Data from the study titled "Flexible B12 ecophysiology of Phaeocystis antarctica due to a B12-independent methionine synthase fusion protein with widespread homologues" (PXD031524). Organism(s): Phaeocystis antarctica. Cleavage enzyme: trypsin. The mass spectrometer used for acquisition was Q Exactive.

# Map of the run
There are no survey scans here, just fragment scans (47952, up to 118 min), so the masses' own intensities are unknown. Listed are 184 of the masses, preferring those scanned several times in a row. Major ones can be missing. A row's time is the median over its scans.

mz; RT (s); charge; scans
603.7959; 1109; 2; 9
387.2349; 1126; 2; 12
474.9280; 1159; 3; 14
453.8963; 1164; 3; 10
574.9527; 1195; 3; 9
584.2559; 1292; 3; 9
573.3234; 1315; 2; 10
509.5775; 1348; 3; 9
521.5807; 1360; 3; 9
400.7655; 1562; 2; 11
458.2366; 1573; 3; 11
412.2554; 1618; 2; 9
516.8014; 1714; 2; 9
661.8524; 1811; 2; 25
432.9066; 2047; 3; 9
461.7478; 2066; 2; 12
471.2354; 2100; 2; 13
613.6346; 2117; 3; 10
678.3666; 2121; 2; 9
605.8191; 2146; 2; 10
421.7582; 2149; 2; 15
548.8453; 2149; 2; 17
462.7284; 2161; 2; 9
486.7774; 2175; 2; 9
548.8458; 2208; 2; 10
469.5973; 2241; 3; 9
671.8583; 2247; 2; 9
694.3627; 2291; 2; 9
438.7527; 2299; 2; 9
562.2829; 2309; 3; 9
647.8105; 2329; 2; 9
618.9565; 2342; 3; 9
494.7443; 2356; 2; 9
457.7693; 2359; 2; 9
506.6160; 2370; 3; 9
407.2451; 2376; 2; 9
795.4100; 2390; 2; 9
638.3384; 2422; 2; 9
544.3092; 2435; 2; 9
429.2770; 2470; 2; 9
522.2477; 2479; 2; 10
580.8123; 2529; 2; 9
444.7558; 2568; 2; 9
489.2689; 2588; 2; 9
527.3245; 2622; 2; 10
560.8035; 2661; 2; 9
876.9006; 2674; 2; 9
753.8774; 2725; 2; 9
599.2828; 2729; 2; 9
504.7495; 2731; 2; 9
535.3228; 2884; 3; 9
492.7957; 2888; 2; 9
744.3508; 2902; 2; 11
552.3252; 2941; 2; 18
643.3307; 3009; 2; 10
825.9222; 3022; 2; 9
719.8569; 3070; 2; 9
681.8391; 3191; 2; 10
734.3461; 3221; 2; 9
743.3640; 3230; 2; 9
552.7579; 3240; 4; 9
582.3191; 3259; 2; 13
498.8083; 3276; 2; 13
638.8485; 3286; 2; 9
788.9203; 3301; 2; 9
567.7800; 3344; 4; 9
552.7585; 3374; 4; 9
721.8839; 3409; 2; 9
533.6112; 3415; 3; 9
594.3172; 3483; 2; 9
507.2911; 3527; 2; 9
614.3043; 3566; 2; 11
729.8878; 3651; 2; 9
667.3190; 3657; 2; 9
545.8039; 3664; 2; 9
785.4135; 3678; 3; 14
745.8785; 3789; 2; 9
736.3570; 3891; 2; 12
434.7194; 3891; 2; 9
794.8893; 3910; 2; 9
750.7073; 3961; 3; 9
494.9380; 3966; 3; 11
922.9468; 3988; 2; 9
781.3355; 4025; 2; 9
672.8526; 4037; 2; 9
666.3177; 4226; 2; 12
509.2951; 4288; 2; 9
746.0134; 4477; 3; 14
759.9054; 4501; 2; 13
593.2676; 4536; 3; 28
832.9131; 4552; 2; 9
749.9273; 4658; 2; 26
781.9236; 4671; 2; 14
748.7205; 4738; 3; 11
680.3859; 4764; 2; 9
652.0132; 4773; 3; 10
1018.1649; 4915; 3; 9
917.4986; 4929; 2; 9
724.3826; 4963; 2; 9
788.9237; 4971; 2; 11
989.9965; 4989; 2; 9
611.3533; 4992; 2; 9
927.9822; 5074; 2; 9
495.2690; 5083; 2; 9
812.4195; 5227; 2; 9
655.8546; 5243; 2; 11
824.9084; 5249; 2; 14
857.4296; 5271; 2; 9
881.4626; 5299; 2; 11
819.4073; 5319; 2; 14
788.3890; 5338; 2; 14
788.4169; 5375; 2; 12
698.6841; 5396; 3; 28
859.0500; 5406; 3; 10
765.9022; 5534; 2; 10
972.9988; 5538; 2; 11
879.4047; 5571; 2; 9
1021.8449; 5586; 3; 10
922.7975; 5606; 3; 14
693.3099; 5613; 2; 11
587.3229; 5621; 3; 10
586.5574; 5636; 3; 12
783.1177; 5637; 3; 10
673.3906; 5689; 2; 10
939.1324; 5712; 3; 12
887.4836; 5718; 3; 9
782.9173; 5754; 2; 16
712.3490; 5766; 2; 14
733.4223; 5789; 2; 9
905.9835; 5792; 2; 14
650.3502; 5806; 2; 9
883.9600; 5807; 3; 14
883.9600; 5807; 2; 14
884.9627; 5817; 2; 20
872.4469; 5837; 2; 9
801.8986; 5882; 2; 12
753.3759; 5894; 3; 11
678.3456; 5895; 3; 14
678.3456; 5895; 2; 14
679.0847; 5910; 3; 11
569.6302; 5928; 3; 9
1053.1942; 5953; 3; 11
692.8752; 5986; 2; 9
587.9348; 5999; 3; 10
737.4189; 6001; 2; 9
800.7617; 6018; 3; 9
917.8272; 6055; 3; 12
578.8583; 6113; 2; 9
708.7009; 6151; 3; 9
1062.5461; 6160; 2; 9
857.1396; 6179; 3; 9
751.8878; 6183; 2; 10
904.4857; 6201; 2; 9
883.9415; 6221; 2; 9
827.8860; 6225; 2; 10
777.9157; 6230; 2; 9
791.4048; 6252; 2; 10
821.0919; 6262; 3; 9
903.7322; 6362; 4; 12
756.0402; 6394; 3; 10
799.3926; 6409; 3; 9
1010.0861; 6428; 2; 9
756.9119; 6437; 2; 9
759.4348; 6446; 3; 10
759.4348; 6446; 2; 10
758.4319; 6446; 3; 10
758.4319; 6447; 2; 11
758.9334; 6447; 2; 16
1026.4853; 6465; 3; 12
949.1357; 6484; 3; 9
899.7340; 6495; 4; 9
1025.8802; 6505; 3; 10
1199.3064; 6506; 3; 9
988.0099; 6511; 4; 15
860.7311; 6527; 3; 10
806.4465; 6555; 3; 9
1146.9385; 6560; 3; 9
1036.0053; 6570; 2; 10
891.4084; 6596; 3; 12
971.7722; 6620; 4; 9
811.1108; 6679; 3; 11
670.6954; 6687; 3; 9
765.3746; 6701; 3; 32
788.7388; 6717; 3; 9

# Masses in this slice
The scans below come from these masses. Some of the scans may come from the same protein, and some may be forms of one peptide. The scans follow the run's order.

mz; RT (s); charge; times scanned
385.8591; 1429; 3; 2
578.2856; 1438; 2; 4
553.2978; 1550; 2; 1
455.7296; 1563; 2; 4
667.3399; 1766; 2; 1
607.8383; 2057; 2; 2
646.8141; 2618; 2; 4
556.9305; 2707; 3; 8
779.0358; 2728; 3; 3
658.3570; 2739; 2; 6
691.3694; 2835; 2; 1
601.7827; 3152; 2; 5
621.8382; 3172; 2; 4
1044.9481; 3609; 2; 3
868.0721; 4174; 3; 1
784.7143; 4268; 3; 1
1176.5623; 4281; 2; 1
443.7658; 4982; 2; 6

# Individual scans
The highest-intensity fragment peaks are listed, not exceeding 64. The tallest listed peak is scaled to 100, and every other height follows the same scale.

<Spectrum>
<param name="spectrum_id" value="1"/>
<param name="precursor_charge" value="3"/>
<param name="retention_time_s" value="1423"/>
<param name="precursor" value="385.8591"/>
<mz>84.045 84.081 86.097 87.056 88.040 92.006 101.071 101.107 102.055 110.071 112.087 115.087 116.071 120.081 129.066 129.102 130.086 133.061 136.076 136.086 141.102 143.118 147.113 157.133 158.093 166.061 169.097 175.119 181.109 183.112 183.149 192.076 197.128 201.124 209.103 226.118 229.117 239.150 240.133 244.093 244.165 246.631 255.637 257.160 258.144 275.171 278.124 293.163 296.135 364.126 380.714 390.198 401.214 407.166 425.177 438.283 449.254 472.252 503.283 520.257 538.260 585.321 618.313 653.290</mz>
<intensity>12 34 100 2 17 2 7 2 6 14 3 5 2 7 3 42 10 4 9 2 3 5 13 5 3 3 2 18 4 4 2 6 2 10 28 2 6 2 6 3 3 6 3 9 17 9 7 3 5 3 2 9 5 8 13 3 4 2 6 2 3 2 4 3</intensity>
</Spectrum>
Peak assignments:
imm E-H2O 84.05
imm K-NH3 84.08
imm L/I 86.10
imm D 88.04
imm Q 101.07
imm K 101.11
imm E 102.06
imm H 110.07
y(1)-H2O 129.10
y(1)-NH3 130.09
y(1) 147.11
a(2) 181.11
int(ID-CO) 201.12
b(2) 209.10
int(ID) 229.12
int(DQ) 244.09
y(2)-H2O 257.16
y(2)-NH3 258.14
y(2) 275.17
b(3)-H2O 278.12
b(3) 296.14
y(3) 390.20
b(4)-H2O 407.17
b(4) 425.18
y(4) 503.28
b(5) 538.26
y(5) 618.31
b(6) 653.29
Matches:
1. AHSEIDLDQK (0.99)
Source protein: Uncharacterized protein (PANT1444_LOCUS1784, A0A7S0E0M1)

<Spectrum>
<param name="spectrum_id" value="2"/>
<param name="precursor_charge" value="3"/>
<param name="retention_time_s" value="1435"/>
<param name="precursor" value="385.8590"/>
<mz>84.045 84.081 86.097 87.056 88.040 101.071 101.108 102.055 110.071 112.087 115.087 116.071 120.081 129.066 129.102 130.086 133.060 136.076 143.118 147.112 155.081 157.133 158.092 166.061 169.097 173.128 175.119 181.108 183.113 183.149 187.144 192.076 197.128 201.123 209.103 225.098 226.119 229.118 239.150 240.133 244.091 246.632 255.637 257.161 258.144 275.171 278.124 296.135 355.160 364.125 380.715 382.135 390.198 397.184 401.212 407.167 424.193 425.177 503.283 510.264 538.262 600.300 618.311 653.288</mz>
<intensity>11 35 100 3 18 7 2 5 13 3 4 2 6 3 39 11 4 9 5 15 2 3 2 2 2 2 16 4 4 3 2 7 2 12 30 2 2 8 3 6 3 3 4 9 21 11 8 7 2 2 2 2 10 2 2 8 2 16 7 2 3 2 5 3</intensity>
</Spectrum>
Same precursor as scan 1 and at about the same time. Shared peaks include that scan's b(4), b(5), b(6), y(1), y(2), y(3), y(4) and y(5).
Peak assignments:
imm E-H2O 84.05
imm K-NH3 84.08
imm L/I 86.10
imm D 88.04
imm Q 101.07
imm K 101.11
imm E 102.06
imm H 110.07
y(1)-H2O 129.10
y(1)-NH3 130.09
y(1) 147.11
a(2) 181.11
int(ID-CO) 201.12
b(2) 209.10
int(HS) 225.10
int(ID) 229.12
int(DQ) 244.09
y(2)-H2O 257.16
y(2)-NH3 258.14
y(2) 275.17
b(3)-H2O 278.12
b(3) 296.14
y(3) 390.20
a(4) 397.18
b(4)-H2O 407.17
b(4) 425.18
y(4) 503.28
a(5) 510.26
b(5) 538.26
y(5)-H2O 600.30
y(5) 618.31
b(6) 653.29
Matches:
1. AHSEIDLDQK (0.99)
Source protein: Uncharacterized protein (PANT1444_LOCUS1784, A0A7S0E0M1)

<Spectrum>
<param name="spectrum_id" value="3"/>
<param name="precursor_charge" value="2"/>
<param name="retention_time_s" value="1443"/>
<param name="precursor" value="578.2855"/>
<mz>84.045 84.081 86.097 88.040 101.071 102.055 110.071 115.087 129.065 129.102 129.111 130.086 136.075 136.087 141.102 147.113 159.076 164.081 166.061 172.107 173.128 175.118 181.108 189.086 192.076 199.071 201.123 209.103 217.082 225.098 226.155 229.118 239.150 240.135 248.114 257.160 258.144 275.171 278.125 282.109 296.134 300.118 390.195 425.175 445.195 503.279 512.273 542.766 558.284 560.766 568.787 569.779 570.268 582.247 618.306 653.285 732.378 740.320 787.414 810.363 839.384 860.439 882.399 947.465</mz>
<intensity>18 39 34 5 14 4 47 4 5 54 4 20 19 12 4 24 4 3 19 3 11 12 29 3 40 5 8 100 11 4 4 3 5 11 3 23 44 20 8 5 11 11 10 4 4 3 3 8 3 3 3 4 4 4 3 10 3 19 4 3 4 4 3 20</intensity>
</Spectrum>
The same neutral mass as scan 1, at another charge and at about the same time. Recurring here: that scan's b(3), b(4), b(6), y(1), y(2), y(3), y(4) and y(5).
Peak assignments:
imm E-H2O 84.05
imm K-NH3 84.08
imm L/I 86.10
imm D 88.04
imm Q 101.07
imm E 102.06
imm H 110.07
y(1)-H2O 129.10
y(1)-NH3 130.09
y(1) 147.11
a(2) 181.11
int(SE-CO) 189.09
int(SE-H2O) 199.07
int(ID-CO) 201.12
b(2) 209.10
int(SE) 217.08
int(HS) 225.10
int(ID) 229.12
y(2)-H2O 257.16
y(2)-NH3 258.14
y(2) 275.17
b(3)-H2O 278.13
b(3) 296.13
y(3) 390.20
b(4) 425.18
int(SEID) 445.20
y(4) 503.28
y(9)^2+ 542.77
parent-NH3^2+ 569.78
y(5) 618.31
b(6) 653.29
y(7) 860.44
y(8) 947.47
Matches:
1. AHSEIDLDQK (0.99)
Source protein: Uncharacterized protein (PANT1444_LOCUS1784, A0A7S0E0M1)

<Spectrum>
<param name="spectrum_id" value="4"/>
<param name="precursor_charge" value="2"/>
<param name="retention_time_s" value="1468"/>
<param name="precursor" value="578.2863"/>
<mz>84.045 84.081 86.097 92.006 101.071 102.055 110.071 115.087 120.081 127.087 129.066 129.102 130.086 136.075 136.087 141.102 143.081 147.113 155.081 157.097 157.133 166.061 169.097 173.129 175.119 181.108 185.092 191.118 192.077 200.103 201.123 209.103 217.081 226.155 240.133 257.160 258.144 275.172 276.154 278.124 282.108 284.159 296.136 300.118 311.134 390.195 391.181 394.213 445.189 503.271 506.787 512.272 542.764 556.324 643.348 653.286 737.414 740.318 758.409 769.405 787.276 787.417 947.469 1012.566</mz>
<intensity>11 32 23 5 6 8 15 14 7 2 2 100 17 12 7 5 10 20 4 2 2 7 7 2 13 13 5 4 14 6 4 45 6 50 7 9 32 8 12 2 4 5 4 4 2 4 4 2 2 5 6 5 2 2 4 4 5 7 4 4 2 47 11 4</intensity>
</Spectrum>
Same precursor as scan 3 and at about the same time. Shared peaks include scan 3's b(2), b(3), b(6), y(1), y(2), y(3), y(8) and y(9)^2+.
Peak assignments:
imm E-H2O 84.05
imm K-NH3 84.08
imm L/I 86.10
imm Q 101.07
imm E 102.06
imm H 110.07
y(1)-H2O 129.10
y(1)-NH3 130.09
y(1) 147.11
a(2) 181.11
b(2) 209.10
y(2)-H2O 257.16
y(2)-NH3 258.14
y(2) 275.17
b(3)-H2O 278.12
b(3) 296.14
y(3) 390.20
int(SEID) 445.19
y(9)^2+ 542.76
b(6) 653.29
y(8) 947.47
Matches:
1. AHSEIDLDQK (0.99)
Source protein: Uncharacterized protein (PANT1444_LOCUS1784, A0A7S0E0M1)
Another precursor seems to contribute: AAPKPSVLDEK, charge 2, m/z 577.82; its peaks: b(2) 143.08, b(3) 240.13, y(2) 276.15, y(3) 391.18, y(7) 787.42, y(9) 1012.57

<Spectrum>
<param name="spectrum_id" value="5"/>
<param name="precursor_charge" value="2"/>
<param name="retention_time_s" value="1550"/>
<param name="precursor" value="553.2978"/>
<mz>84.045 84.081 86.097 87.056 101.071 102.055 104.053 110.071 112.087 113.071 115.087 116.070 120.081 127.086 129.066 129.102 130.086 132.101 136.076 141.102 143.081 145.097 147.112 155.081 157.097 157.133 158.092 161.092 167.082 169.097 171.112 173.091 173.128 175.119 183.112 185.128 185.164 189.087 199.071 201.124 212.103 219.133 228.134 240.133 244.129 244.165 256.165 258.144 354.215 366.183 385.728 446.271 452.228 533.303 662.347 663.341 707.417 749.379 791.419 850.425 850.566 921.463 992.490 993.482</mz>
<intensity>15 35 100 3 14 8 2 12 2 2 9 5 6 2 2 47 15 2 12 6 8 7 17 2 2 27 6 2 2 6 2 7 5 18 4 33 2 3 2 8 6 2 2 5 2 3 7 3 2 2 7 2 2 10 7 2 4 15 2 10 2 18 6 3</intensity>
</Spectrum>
Peak assignments:
imm E-H2O 84.05
imm L/I 86.10
imm E 102.06
imm R-NH3 112.09
int(AA-CO) 115.09
int(AA) 143.08
int(AT-CO) 145.10
int(AT-H2O) 155.08
a(2) 157.13
y(1)-NH3 158.09
int(TS-CO) 161.09
int(AT) 173.09
y(1) 175.12
b(2) 185.13
int(TS) 189.09
int(AAT) 244.13
b(3) 256.17
y(7)-H2O^2+ 366.18
y(4) 446.27
y(9)-H2O^2+ 452.23
y(5) 533.30
y(6) 662.35
y(7) 749.38
y(8) 850.43
y(9) 921.46
y(10) 992.49
Matches:
1. LAATSESSALR (0.99)
Source protein: enoyl-CoA hydratase (PANT1444_LOCUS7094, A0A7S0ED77)

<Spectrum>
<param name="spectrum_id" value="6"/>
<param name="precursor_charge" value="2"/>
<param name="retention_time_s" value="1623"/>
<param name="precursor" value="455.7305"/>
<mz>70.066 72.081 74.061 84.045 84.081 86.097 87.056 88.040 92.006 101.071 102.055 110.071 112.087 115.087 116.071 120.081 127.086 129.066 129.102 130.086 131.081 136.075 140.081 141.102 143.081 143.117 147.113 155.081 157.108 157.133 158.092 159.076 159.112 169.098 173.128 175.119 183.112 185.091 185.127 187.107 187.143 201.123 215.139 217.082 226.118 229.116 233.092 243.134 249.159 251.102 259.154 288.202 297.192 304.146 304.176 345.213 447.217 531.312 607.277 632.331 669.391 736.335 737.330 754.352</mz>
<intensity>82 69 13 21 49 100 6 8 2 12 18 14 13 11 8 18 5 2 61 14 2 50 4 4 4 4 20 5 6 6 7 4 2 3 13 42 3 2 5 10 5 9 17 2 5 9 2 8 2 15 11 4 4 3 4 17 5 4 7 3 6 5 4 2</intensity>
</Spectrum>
Peak assignments:
imm P 70.07
imm D 88.04
imm R-NH3 112.09
imm F 120.08
imm Y 136.08
y(1)-H2O 157.11
y(1)-NH3 158.09
y(1) 175.12
y(5)^2+ 304.15
b(2) 304.18
parent-NH3^2+ 447.22
y(5) 607.28
b(6) 736.34
y(6)-NH3 737.33
y(6) 754.35
Matches:
1. RFPGYDR (0.65)
Source protein: Large ribosomal subunit protein uL18 C-terminal eukaryotes domain-containing protein (PANT1444_LOCUS8845, A0A7S0EHJ8), if the peptide is right

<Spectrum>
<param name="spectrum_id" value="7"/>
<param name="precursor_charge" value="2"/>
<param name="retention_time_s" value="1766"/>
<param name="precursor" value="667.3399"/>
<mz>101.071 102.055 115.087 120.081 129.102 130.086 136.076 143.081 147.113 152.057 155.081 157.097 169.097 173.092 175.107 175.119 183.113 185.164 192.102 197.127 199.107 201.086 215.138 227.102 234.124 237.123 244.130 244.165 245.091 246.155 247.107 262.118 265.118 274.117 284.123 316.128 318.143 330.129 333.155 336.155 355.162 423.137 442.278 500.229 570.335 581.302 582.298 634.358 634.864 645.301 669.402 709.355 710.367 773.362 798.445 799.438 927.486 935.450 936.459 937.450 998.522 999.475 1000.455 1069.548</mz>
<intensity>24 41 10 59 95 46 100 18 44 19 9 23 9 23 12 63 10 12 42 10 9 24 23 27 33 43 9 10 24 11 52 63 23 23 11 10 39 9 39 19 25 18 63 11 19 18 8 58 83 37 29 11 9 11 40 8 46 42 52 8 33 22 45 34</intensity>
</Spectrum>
Peak assignments:
imm Q 101.07
imm E 102.06
imm Y 136.08
y(1) 175.12
a(2) 237.12
int(TAA) 244.13
y(2) 246.16
b(2)-H2O 247.11
b(2) 265.12
b(3)-H2O 318.14
int(AEE) 330.13
b(3) 336.16
y(4) 442.28
y(5) 570.34
y(6) 669.40
y(7) 798.45
y(8) 927.49
y(9) 998.52
Matches:
1. YTAAEEVQPVAR (0.99)
Source protein: Uncharacterized protein (PANT1444_LOCUS6702, A0A7S0HH17)

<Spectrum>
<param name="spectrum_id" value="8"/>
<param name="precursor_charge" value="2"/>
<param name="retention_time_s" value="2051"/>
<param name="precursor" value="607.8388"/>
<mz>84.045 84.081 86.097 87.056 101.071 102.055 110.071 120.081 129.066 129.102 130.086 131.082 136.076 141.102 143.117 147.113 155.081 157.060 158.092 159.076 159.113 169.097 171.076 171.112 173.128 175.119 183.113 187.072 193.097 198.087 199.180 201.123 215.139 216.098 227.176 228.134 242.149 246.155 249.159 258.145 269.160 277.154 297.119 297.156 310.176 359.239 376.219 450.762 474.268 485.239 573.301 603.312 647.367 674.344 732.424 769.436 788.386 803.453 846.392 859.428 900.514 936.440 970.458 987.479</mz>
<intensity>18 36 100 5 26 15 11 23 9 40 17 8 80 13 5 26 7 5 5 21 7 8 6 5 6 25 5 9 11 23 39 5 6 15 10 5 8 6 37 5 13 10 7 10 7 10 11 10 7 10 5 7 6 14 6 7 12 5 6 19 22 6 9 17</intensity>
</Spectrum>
Peak assignments:
imm K-NH3 84.08
imm L/I 86.10
imm N 87.06
a(2) 101.07
b(2) 129.07
y(1)-H2O 129.10
y(1)-NH3 130.09
y(1) 147.11
b(3)-H2O 198.09
y(2)-NH3 201.12
b(3) 216.10
int(ASV) 258.15
b(4)-H2O 297.16
y(9)^2+ 450.76
y(7) 732.42
y(9) 900.51
Matches:
1. GASVPASTVNLAK (0.99)
Source protein: Amino acid transporter transmembrane domain-containing protein (PANT1444_LOCUS13636, A0A7S0EWJ3)

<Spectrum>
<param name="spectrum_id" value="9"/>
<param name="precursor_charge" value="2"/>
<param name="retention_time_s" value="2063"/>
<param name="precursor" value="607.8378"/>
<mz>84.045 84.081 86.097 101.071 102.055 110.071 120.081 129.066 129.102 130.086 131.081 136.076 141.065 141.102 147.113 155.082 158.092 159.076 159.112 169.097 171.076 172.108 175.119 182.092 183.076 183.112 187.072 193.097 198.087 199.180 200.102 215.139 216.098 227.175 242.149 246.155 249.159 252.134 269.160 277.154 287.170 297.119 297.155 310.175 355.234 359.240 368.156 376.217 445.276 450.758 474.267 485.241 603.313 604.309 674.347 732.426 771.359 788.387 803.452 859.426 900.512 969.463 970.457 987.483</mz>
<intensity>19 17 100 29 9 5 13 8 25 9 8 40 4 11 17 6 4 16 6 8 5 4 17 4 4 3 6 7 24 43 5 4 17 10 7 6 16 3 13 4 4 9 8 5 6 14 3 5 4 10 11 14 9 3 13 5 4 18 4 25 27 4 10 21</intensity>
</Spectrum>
The same precursor as scan 8 and at about the same time. Recurring here: that scan's b(2), b(3), y(1), y(7), y(9) and y(9)^2+.
Peak assignments:
imm K-NH3 84.08
imm L/I 86.10
a(2) 101.07
b(2) 129.07
y(1)-H2O 129.10
y(1)-NH3 130.09
y(1) 147.11
b(3)-H2O 198.09
b(3) 216.10
b(4)-H2O 297.16
y(4) 445.28
y(9)^2+ 450.76
y(7) 732.43
y(9) 900.51
Matches:
1. GASVPASTVNLAK (0.99)
Source protein: Amino acid transporter transmembrane domain-containing protein (PANT1444_LOCUS13636, A0A7S0EWJ3)

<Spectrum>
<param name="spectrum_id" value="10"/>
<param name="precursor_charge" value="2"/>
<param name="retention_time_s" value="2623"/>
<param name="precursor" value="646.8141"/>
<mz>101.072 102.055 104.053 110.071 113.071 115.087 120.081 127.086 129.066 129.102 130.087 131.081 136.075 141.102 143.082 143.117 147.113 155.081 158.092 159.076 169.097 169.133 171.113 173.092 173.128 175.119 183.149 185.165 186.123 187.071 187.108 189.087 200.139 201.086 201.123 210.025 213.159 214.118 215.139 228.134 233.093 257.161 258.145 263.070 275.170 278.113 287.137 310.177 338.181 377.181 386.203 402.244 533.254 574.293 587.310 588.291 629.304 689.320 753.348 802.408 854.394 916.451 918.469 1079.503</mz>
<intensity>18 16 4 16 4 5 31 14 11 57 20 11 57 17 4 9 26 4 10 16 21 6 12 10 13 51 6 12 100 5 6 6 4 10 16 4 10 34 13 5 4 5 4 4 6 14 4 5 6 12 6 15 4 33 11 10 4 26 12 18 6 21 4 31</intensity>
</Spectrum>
Peak assignments:
imm Y 136.08
y(1)-NH3 158.09
y(1) 175.12
a(2) 186.12
int(NI-CO) 200.14
b(2) 214.12
int(NI) 228.13
int(YN) 278.11
b(3) 377.18
y(3) 402.24
y(5) 574.29
y(6) 689.32
y(7) 802.41
y(8) 916.45
y(9) 1079.50
Matches:
1. NVYNIDGDNLR (0.99)
Source protein: Adenylyl-sulfate kinase (PANT1444_LOCUS11731, A0A7S0HQZ9)

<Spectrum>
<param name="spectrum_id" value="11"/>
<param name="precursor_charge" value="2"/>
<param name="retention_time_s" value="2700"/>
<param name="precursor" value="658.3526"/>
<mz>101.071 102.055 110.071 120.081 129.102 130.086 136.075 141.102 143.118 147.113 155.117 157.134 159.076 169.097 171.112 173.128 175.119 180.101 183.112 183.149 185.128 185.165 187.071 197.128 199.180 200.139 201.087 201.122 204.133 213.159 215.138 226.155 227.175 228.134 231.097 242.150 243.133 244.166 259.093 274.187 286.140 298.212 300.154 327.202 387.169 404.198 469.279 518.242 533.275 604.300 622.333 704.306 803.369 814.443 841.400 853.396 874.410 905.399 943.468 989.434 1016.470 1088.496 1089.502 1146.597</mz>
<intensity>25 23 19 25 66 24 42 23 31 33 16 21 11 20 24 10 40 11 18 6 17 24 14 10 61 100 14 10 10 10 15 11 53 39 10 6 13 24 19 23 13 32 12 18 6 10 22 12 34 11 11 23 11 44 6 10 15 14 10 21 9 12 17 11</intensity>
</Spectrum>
Peak assignments:
y(1)-H2O 129.10
y(1)-NH3 130.09
y(1) 147.11
a(2) 199.18
y(2)-H2O 200.14
y(2)-NH3 201.12
b(2) 227.18
b(3) 298.21
y(5)-CH4SO 469.28
y(5) 533.28
y(9)-CH4SO 841.40
y(9) 905.40
Matches:
1. IIAIDAADPM(ox)AAK (0.90)
Source protein: Adenylyl-sulfate kinase (PANT1444_LOCUS11731, A0A7S0HQZ9)

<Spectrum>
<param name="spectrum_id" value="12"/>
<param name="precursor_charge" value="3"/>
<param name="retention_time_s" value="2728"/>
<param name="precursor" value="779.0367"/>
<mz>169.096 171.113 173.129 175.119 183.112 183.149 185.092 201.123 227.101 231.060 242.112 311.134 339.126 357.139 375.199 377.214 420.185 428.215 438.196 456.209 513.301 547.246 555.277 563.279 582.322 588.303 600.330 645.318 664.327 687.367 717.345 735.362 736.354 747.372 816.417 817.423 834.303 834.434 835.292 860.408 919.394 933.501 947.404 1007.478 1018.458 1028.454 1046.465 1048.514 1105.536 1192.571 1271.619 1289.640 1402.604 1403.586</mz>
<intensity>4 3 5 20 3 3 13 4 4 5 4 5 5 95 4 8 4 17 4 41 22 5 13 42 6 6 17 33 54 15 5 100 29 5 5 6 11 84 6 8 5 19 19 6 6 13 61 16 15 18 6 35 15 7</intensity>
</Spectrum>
Peak assignments:
int(VA) 171.11
y(1) 175.12
int(PS) 185.09
b(2) 231.06
int(PSG) 242.11
int(PSGD) 357.14
y(3) 377.21
int(PSGDV) 456.21
int(PSGDVV) 555.28
y(5) 563.28
y(13)^2+ 645.32
y(6) 664.33
y(7)-H2O 717.35
y(7) 735.36
y(8)-H2O 816.42
b(8) 834.30
y(8) 834.43
y(9) 933.50
b(9) 947.40
b(10)-H2O 1028.45
b(10) 1046.47
y(10) 1048.51
y(11) 1105.54
y(12) 1192.57
y(13)-H2O 1271.62
y(13) 1289.64
b(14) 1402.60
Matches:
1. DDESSKGDLVPSGDVVATGETTR (0.99)
Source protein: Uncharacterized protein (PANT1444_LOCUS10018, A0A7S0EKL7)

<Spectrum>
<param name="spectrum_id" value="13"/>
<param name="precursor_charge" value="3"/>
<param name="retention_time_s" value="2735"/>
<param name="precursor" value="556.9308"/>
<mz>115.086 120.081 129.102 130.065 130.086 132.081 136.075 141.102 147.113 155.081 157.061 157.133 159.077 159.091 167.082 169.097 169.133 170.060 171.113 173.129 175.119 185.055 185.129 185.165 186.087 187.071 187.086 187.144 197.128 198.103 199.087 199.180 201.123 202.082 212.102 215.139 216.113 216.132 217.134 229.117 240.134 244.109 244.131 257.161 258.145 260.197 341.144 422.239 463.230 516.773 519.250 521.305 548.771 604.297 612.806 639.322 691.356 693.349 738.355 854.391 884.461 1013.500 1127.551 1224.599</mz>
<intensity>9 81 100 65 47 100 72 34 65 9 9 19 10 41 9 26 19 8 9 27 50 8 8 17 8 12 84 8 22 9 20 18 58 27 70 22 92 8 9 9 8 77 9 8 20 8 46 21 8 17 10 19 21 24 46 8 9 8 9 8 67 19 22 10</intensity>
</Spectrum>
Peak assignments:
imm F 120.08
y(1)-H2O 129.10
y(1)-NH3 130.09
y(1) 147.11
imm W 159.09
a(2) 216.11
b(2) 244.11
y(2)-H2O 257.16
y(2)-NH3 258.15
int(PNE) 341.14
y(3) 422.24
int(PEHV) 463.23
y(4) 521.31
y(10)-NH3^2+ 604.30
y(10)^2+ 612.81
int(PEHVFQ) 738.36
y(7) 884.46
y(8) 1013.50
y(9) 1127.55
y(10) 1224.60
Matches:
1. GWSNPNEPEHVFQK (0.99)
Source protein: Chlorophyll a-b binding protein, chloroplastic (PANT1444_LOCUS19704, A0A7S0I2C9)

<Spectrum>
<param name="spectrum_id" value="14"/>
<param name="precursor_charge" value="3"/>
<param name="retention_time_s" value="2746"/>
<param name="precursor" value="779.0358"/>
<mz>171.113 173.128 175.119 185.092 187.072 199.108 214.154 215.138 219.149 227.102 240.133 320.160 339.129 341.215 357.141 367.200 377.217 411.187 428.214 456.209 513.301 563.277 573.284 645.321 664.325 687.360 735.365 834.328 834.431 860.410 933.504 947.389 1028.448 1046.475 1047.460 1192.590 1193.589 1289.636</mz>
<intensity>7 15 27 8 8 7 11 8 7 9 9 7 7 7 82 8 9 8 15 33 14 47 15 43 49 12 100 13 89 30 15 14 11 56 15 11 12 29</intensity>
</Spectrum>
Same precursor as scan 12 and at about the same time. The peaks in common include scan 12's y(5), y(6), y(7), y(8), y(9), y(12), y(13) and y(13)^2+.
Peak assignments:
int(VA) 171.11
y(1) 175.12
int(PS) 185.09
int(GE) 187.07
int(PSGD) 357.14
y(3) 377.22
int(PSGDV) 456.21
y(5) 563.28
y(13)^2+ 645.32
y(6) 664.33
y(7) 735.37
y(8) 834.43
y(9) 933.50
b(9) 947.39
b(10)-H2O 1028.45
b(10) 1046.48
y(12) 1192.59
y(12) iso1 1193.59
y(13) 1289.64
Matches:
1. DDESSKGDLVPSGDVVATGETTR (0.90)
Source protein: Uncharacterized protein (PANT1444_LOCUS10018, A0A7S0EKL7)

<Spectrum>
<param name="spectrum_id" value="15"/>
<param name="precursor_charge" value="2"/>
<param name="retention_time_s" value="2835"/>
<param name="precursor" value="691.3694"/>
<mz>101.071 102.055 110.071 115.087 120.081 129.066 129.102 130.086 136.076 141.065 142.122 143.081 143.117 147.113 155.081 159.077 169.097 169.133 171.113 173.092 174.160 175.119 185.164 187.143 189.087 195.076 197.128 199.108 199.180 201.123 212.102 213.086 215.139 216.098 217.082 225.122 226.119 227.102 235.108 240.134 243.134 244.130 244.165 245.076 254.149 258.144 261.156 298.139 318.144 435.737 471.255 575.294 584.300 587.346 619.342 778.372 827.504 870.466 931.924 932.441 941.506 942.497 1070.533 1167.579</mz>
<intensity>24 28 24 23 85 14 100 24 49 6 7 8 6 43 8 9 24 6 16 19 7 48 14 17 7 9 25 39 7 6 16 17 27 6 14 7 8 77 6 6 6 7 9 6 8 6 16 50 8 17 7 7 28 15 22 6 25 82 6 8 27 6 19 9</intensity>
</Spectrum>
Peak assignments:
imm E 102.06
y(1) 175.12
a(2) 187.14
b(2)-H2O 197.13
b(2) 215.14
int(APA) 240.13
int(PEA) 298.14
y(8)^2+ 435.74
y(9)^2+ 471.26
y(11)-H2O^2+ 575.29
y(11)^2+ 584.30
y(5) 587.35
y(8) 870.47
y(9) 941.51
y(10) 1070.53
y(11) 1167.58
Matches:
1. LTPEAPADEIVAR (0.99)
Source protein: Stress-response A/B barrel domain-containing protein (PANT1444_LOCUS12758, A0A7S0ETS2)

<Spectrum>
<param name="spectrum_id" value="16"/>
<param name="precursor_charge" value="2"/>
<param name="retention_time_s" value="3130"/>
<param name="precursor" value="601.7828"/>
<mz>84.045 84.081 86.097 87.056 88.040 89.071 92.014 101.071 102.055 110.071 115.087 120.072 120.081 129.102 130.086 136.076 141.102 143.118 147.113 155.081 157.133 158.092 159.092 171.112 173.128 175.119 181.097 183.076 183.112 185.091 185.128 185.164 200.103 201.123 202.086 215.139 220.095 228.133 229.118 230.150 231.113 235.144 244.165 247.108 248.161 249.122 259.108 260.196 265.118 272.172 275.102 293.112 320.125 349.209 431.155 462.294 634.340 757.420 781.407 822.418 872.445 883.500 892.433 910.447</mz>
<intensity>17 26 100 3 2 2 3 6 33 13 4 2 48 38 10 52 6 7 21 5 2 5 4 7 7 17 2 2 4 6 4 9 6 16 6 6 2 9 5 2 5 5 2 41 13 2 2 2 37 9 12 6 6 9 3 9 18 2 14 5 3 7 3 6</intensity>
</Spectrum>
Peak assignments:
imm E-H2O 84.05
imm K-NH3 84.08
imm L/I 86.10
imm D 88.04
a(1) 102.06
imm F 120.08
y(1)-H2O 129.10
y(1)-NH3 130.09
imm Y 136.08
y(1) 147.11
int(DL-CO) 201.12
int(LT) 215.14
int(DL) 229.12
y(2)-H2O 230.15
y(2) 248.16
a(2) 265.12
b(2)-H2O 275.10
b(2) 293.11
int(FGD) 320.13
y(3) 349.21
y(4) 462.29
y(6) 634.34
y(7) 781.41
y(8)-H2O 892.43
y(8) 910.45
Matches:
1. EYEFGDLTTK (0.99)
Source protein: Uncharacterized protein (PANT1444_LOCUS10018, A0A7S0EKL7)

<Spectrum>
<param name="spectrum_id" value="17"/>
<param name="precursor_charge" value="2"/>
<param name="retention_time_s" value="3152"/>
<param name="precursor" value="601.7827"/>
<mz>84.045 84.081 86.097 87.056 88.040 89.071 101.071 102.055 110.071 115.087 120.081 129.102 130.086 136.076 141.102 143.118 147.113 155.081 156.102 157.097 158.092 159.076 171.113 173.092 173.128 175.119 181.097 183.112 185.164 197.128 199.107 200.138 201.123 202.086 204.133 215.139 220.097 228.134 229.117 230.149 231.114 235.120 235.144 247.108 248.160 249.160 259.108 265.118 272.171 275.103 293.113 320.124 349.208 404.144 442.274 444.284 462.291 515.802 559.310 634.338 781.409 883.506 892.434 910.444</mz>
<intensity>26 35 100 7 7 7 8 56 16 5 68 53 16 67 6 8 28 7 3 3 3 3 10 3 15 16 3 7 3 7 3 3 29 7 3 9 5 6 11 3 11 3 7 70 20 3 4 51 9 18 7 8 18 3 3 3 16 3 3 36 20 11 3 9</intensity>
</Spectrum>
The same precursor as scan 16 and at about the same time. Recurring here: that scan's b(2), y(1), y(2), y(3), y(4), y(6), y(7) and y(8).
Peak assignments:
imm E-H2O 84.05
imm K-NH3 84.08
imm L/I 86.10
imm D 88.04
a(1) 102.06
imm F 120.08
y(1)-H2O 129.10
y(1)-NH3 130.09
imm Y 136.08
y(1) 147.11
int(LT-H2O) 197.13
int(DL-CO) 201.12
int(LT) 215.14
int(DL) 229.12
y(2)-H2O 230.15
y(2) 248.16
a(2) 265.12
b(2)-H2O 275.10
b(2) 293.11
int(FGD) 320.12
y(3) 349.21
b(3)-H2O 404.14
y(4)-H2O 444.28
y(4) 462.29
y(5)-H2O 559.31
y(6) 634.34
y(7) 781.41
y(8)-H2O 892.43
y(8) 910.44
Matches:
1. EYEFGDLTTK (0.99)
Source protein: Uncharacterized protein (PANT1444_LOCUS10018, A0A7S0EKL7)

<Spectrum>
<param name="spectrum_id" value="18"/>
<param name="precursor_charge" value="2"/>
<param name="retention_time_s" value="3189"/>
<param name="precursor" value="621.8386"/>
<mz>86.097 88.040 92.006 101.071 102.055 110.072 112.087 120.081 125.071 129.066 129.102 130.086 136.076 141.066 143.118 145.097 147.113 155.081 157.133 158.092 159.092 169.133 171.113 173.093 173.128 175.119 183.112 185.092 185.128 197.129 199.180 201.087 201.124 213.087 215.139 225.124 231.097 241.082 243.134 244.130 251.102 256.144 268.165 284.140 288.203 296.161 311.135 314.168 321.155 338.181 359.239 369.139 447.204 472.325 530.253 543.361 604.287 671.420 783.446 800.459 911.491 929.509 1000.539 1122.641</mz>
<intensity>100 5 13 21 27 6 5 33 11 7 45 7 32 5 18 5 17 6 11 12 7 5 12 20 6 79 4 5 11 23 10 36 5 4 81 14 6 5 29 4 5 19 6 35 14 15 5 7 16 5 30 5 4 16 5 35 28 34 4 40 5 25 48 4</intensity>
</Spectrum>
Peak assignments:
imm L/I 86.10
imm Q 101.07
a(1) 102.06
imm R-NH3 112.09
int(LA-CO) 157.13
y(1)-NH3 158.09
int(AE-CO) 173.09
y(1) 175.12
int(LA) 185.13
int(AE) 201.09
a(2) 215.14
b(2)-H2O 225.12
b(2) 243.13
y(2) 288.20
b(3)-H2O 296.16
b(3) 314.17
y(3) 359.24
y(4) 472.33
y(5) 543.36
y(6) 671.42
y(7)-NH3 783.45
y(7) 800.46
y(8)-H2O 911.49
y(8) 929.51
y(9) 1000.54
Matches:
1. ELAEEQALALR (0.99)
Source protein: Uncharacterized protein (PANT1444_LOCUS7520, A0A7S0EFQ6)

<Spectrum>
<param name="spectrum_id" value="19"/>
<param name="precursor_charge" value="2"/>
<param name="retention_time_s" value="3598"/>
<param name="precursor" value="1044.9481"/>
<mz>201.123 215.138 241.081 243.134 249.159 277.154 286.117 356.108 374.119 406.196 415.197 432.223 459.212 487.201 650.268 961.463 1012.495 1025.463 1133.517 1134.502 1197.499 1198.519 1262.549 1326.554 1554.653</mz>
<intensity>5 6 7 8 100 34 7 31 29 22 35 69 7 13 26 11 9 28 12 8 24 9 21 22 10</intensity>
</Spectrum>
Peak assignments:
int(IE-CO) 215.14
int(IE) 243.13
a(2) 249.16
b(2) 277.15
int(EED-H2O) 356.11
int(EED) 374.12
b(3) 406.20
int(IEED) 487.20
b(5) 650.27
y(8) 1025.46
y(10) 1197.50
y(11) 1326.55
y(13) 1554.65
Matches:
1. YIEEDIEGDGLEEM(diox)WTK (0.20)
2. YIEEDIEGDGLEEMW(diox)TK (0.20)
Source protein: Large ribosomal subunit protein uL18 C-terminal eukaryotes domain-containing protein (PANT1444_LOCUS8845, A0A7S0EHJ8), if the peptide is right

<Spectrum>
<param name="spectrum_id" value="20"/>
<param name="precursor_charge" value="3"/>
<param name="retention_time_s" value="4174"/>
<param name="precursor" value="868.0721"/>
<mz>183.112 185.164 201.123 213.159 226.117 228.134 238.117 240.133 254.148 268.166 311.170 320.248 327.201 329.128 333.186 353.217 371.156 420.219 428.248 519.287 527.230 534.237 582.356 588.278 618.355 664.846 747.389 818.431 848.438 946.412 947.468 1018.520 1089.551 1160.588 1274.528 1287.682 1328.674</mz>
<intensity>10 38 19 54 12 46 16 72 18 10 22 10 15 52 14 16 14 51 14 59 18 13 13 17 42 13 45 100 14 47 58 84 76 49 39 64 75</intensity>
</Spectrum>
Peak assignments:
int(VT-H2O) 183.11
int(VT) 201.12
b(3) 228.13
int(PAA) 240.13
int(PAAA) 311.17
b(4) 327.20
int(C(cam)PA) 329.13
y(3) 333.19
y(4) 420.22
b(5) 428.25
y(5) 519.29
int(PTC(cam)PA) 527.23
b(6) 588.28
y(6) 618.36
y(14)^2+ 664.85
y(7) 747.39
y(8) 818.43
b(9) 946.41
y(9) 947.47
y(10) 1018.52
y(11) 1089.55
y(12) 1160.59
b(12) 1274.53
y(14) 1328.67
Matches:
1. AGVVTC(cam)PTC(cam)PAC(cam)PAAAAEAEVVSSAR (0.99)
Source protein: Adenylyl-sulfate kinase (PANT1444_LOCUS11731, A0A7S0HQZ9)

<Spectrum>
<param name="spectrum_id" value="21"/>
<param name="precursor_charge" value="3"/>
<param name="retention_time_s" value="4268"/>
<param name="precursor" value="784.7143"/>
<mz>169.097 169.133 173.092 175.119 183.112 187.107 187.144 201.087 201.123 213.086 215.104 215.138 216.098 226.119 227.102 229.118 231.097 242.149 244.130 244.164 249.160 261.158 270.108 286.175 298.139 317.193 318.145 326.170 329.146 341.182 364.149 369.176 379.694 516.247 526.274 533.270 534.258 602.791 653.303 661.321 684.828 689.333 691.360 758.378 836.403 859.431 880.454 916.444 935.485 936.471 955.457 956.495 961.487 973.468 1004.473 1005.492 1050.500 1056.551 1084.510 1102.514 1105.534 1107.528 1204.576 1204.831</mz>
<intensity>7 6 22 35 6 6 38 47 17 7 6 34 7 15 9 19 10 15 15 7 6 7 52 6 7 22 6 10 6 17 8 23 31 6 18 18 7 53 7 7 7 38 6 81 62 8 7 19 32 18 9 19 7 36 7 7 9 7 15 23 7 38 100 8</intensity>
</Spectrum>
Peak assignments:
y(1) 175.12
a(2) 187.14
b(2) 215.14
int(GGT) 216.10
b(3) 286.18
y(3) 317.19
int(AEY) 364.15
y(7)^2+ 379.69
y(5)-NH3 516.25
y(5) 533.27
y(6) 661.32
b(6) 691.36
y(7) 758.38
y(8) 859.43
y(9) 916.44
y(10)-H2O 955.46
y(10) 973.47
y(11)-H2O 1084.51
y(11) 1102.51
Matches:
1. TLAEYLTETEVEGGTPQTDAAR (0.99)
Source protein: Uncharacterized protein (PANT1444_LOCUS1389, A0A7S0DY66)

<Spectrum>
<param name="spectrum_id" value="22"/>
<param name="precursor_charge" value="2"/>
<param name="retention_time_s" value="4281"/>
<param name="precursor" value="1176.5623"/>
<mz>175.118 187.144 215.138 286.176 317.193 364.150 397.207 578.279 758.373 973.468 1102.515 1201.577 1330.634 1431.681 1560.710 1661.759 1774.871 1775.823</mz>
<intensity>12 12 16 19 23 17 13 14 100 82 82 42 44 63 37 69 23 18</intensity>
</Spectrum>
The same neutral mass as scan 21, in a different charge state and at about the same time. Shared peaks include scan 21's b(2), b(3), y(1), y(3), y(7), y(10) and y(11).
Peak assignments:
y(1) 175.12
a(2) 187.14
b(2) 215.14
b(3) 286.18
y(3) 317.19
int(AEY) 364.15
b(4)-H2O 397.21
b(5) 578.28
y(7) 758.37
y(10) 973.47
y(11) 1102.52
y(12) 1201.58
y(13) 1330.63
y(14) 1431.68
y(15) 1560.71
y(16) 1661.76
y(17) 1774.87
Matches:
1. TLAEYLTETEVEGGTPQTDAAR (0.99)
Source protein: Uncharacterized protein (PANT1444_LOCUS1389, A0A7S0DY66)

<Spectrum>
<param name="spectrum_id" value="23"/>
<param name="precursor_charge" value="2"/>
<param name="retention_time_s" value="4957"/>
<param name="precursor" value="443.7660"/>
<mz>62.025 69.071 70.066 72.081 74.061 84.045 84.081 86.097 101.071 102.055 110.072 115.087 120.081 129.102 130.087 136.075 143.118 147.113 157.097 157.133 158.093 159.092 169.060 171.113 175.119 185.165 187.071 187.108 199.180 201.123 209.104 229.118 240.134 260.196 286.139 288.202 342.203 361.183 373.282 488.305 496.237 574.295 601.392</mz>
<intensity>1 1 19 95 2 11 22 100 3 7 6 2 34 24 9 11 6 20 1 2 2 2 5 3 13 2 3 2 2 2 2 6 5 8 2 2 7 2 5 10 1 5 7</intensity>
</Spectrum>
Peak assignments:
imm V 72.08
imm E-H2O 84.05
imm K-NH3 84.08
imm L/I 86.10
a(1) 102.06
y(1)-H2O 129.10
y(1)-NH3 130.09
y(1) 147.11
int(GV) 157.10
b(2)-H2O 169.06
b(2) 187.07
int(LD-CO) 201.12
int(LD) 229.12
y(2) 260.20
b(3) 286.14
int(LDL) 342.20
y(3) 373.28
y(4) 488.31
b(5)-H2O 496.24
y(5) 601.39
Matches:
1. EGVLDLLK (0.99)
Source protein: Amino acid transporter transmembrane domain-containing protein (PANT1444_LOCUS13636, A0A7S0EWJ3)

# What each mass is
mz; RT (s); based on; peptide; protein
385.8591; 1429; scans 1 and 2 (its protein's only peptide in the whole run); AHSEIDLDQK; Uncharacterized protein (A0A7S0E0M1) (rests on one peptide)
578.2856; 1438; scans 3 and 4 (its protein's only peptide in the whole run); AHSEIDLDQK; Uncharacterized protein (A0A7S0E0M1) (rests on one peptide)
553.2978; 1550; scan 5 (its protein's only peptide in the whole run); LAATSESSALR; enoyl-CoA hydratase (A0A7S0ED77) (rests on one peptide)
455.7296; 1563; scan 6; RFPGYDR (uncertain); Large ribosomal subunit protein uL18 C-terminal eukaryotes domain-containing protein (A0A7S0EHJ8), if the peptide is right
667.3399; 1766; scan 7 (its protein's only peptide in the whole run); YTAAEEVQPVAR; Uncharacterized protein (A0A7S0HH17) (rests on one peptide)
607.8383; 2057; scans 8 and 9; GASVPASTVNLAK; Amino acid transporter transmembrane domain-containing protein (A0A7S0EWJ3)
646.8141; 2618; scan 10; NVYNIDGDNLR; Adenylyl-sulfate kinase (A0A7S0HQZ9)
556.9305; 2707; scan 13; GWSNPNEPEHVFQK; Chlorophyll a-b binding protein, chloroplastic (A0A7S0I2C9)
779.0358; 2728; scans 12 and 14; DDESSKGDLVPSGDVVATGETTR; Uncharacterized protein (A0A7S0EKL7)
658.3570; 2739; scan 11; IIAIDAADPM(ox)AAK; Adenylyl-sulfate kinase (A0A7S0HQZ9)
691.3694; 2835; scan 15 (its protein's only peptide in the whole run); LTPEAPADEIVAR; Stress-response A/B barrel domain-containing protein (A0A7S0ETS2) (rests on one peptide)
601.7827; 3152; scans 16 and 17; EYEFGDLTTK; Uncharacterized protein (A0A7S0EKL7)
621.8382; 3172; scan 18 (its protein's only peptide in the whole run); ELAEEQALALR; Uncharacterized protein (A0A7S0EFQ6) (rests on one peptide)
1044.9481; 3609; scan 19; YIEEDIEGDGLEEM(diox)WTK (only a guess); Large ribosomal subunit protein uL18 C-terminal eukaryotes domain-containing protein (A0A7S0EHJ8), if the peptide is right
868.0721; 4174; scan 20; AGVVTC(cam)PTC(cam)PAC(cam)PAAAAEAEVVSSAR; Adenylyl-sulfate kinase (A0A7S0HQZ9)
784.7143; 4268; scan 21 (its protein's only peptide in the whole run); TLAEYLTETEVEGGTPQTDAAR; Uncharacterized protein (A0A7S0DY66) (rests on one peptide)
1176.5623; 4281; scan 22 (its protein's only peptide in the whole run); TLAEYLTETEVEGGTPQTDAAR; Uncharacterized protein (A0A7S0DY66) (rests on one peptide)
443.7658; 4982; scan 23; EGVLDLLK; Amino acid transporter transmembrane domain-containing protein (A0A7S0EWJ3)

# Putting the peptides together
- Scans 8, 9 and 23: 2 peptides of Amino acid transporter transmembrane domain-containing protein (PANT1444_LOCUS13636, A0A7S0EWJ3). These scans cover residues 66-78 and 377-384 of its 487 residues.
- Scans 10, 11 and 20: 3 peptides of Adenylyl-sulfate kinase (PANT1444_LOCUS11731, A0A7S0HQZ9). These scans cover residues 140-165, 233-243 and 1004-1016 of its 1090 residues.
- Scans 12, 14, 16 and 17: 2 peptides of Uncharacterized protein (PANT1444_LOCUS10018, A0A7S0EKL7). These scans cover residues 56-78 and 257-266 of its 331 residues.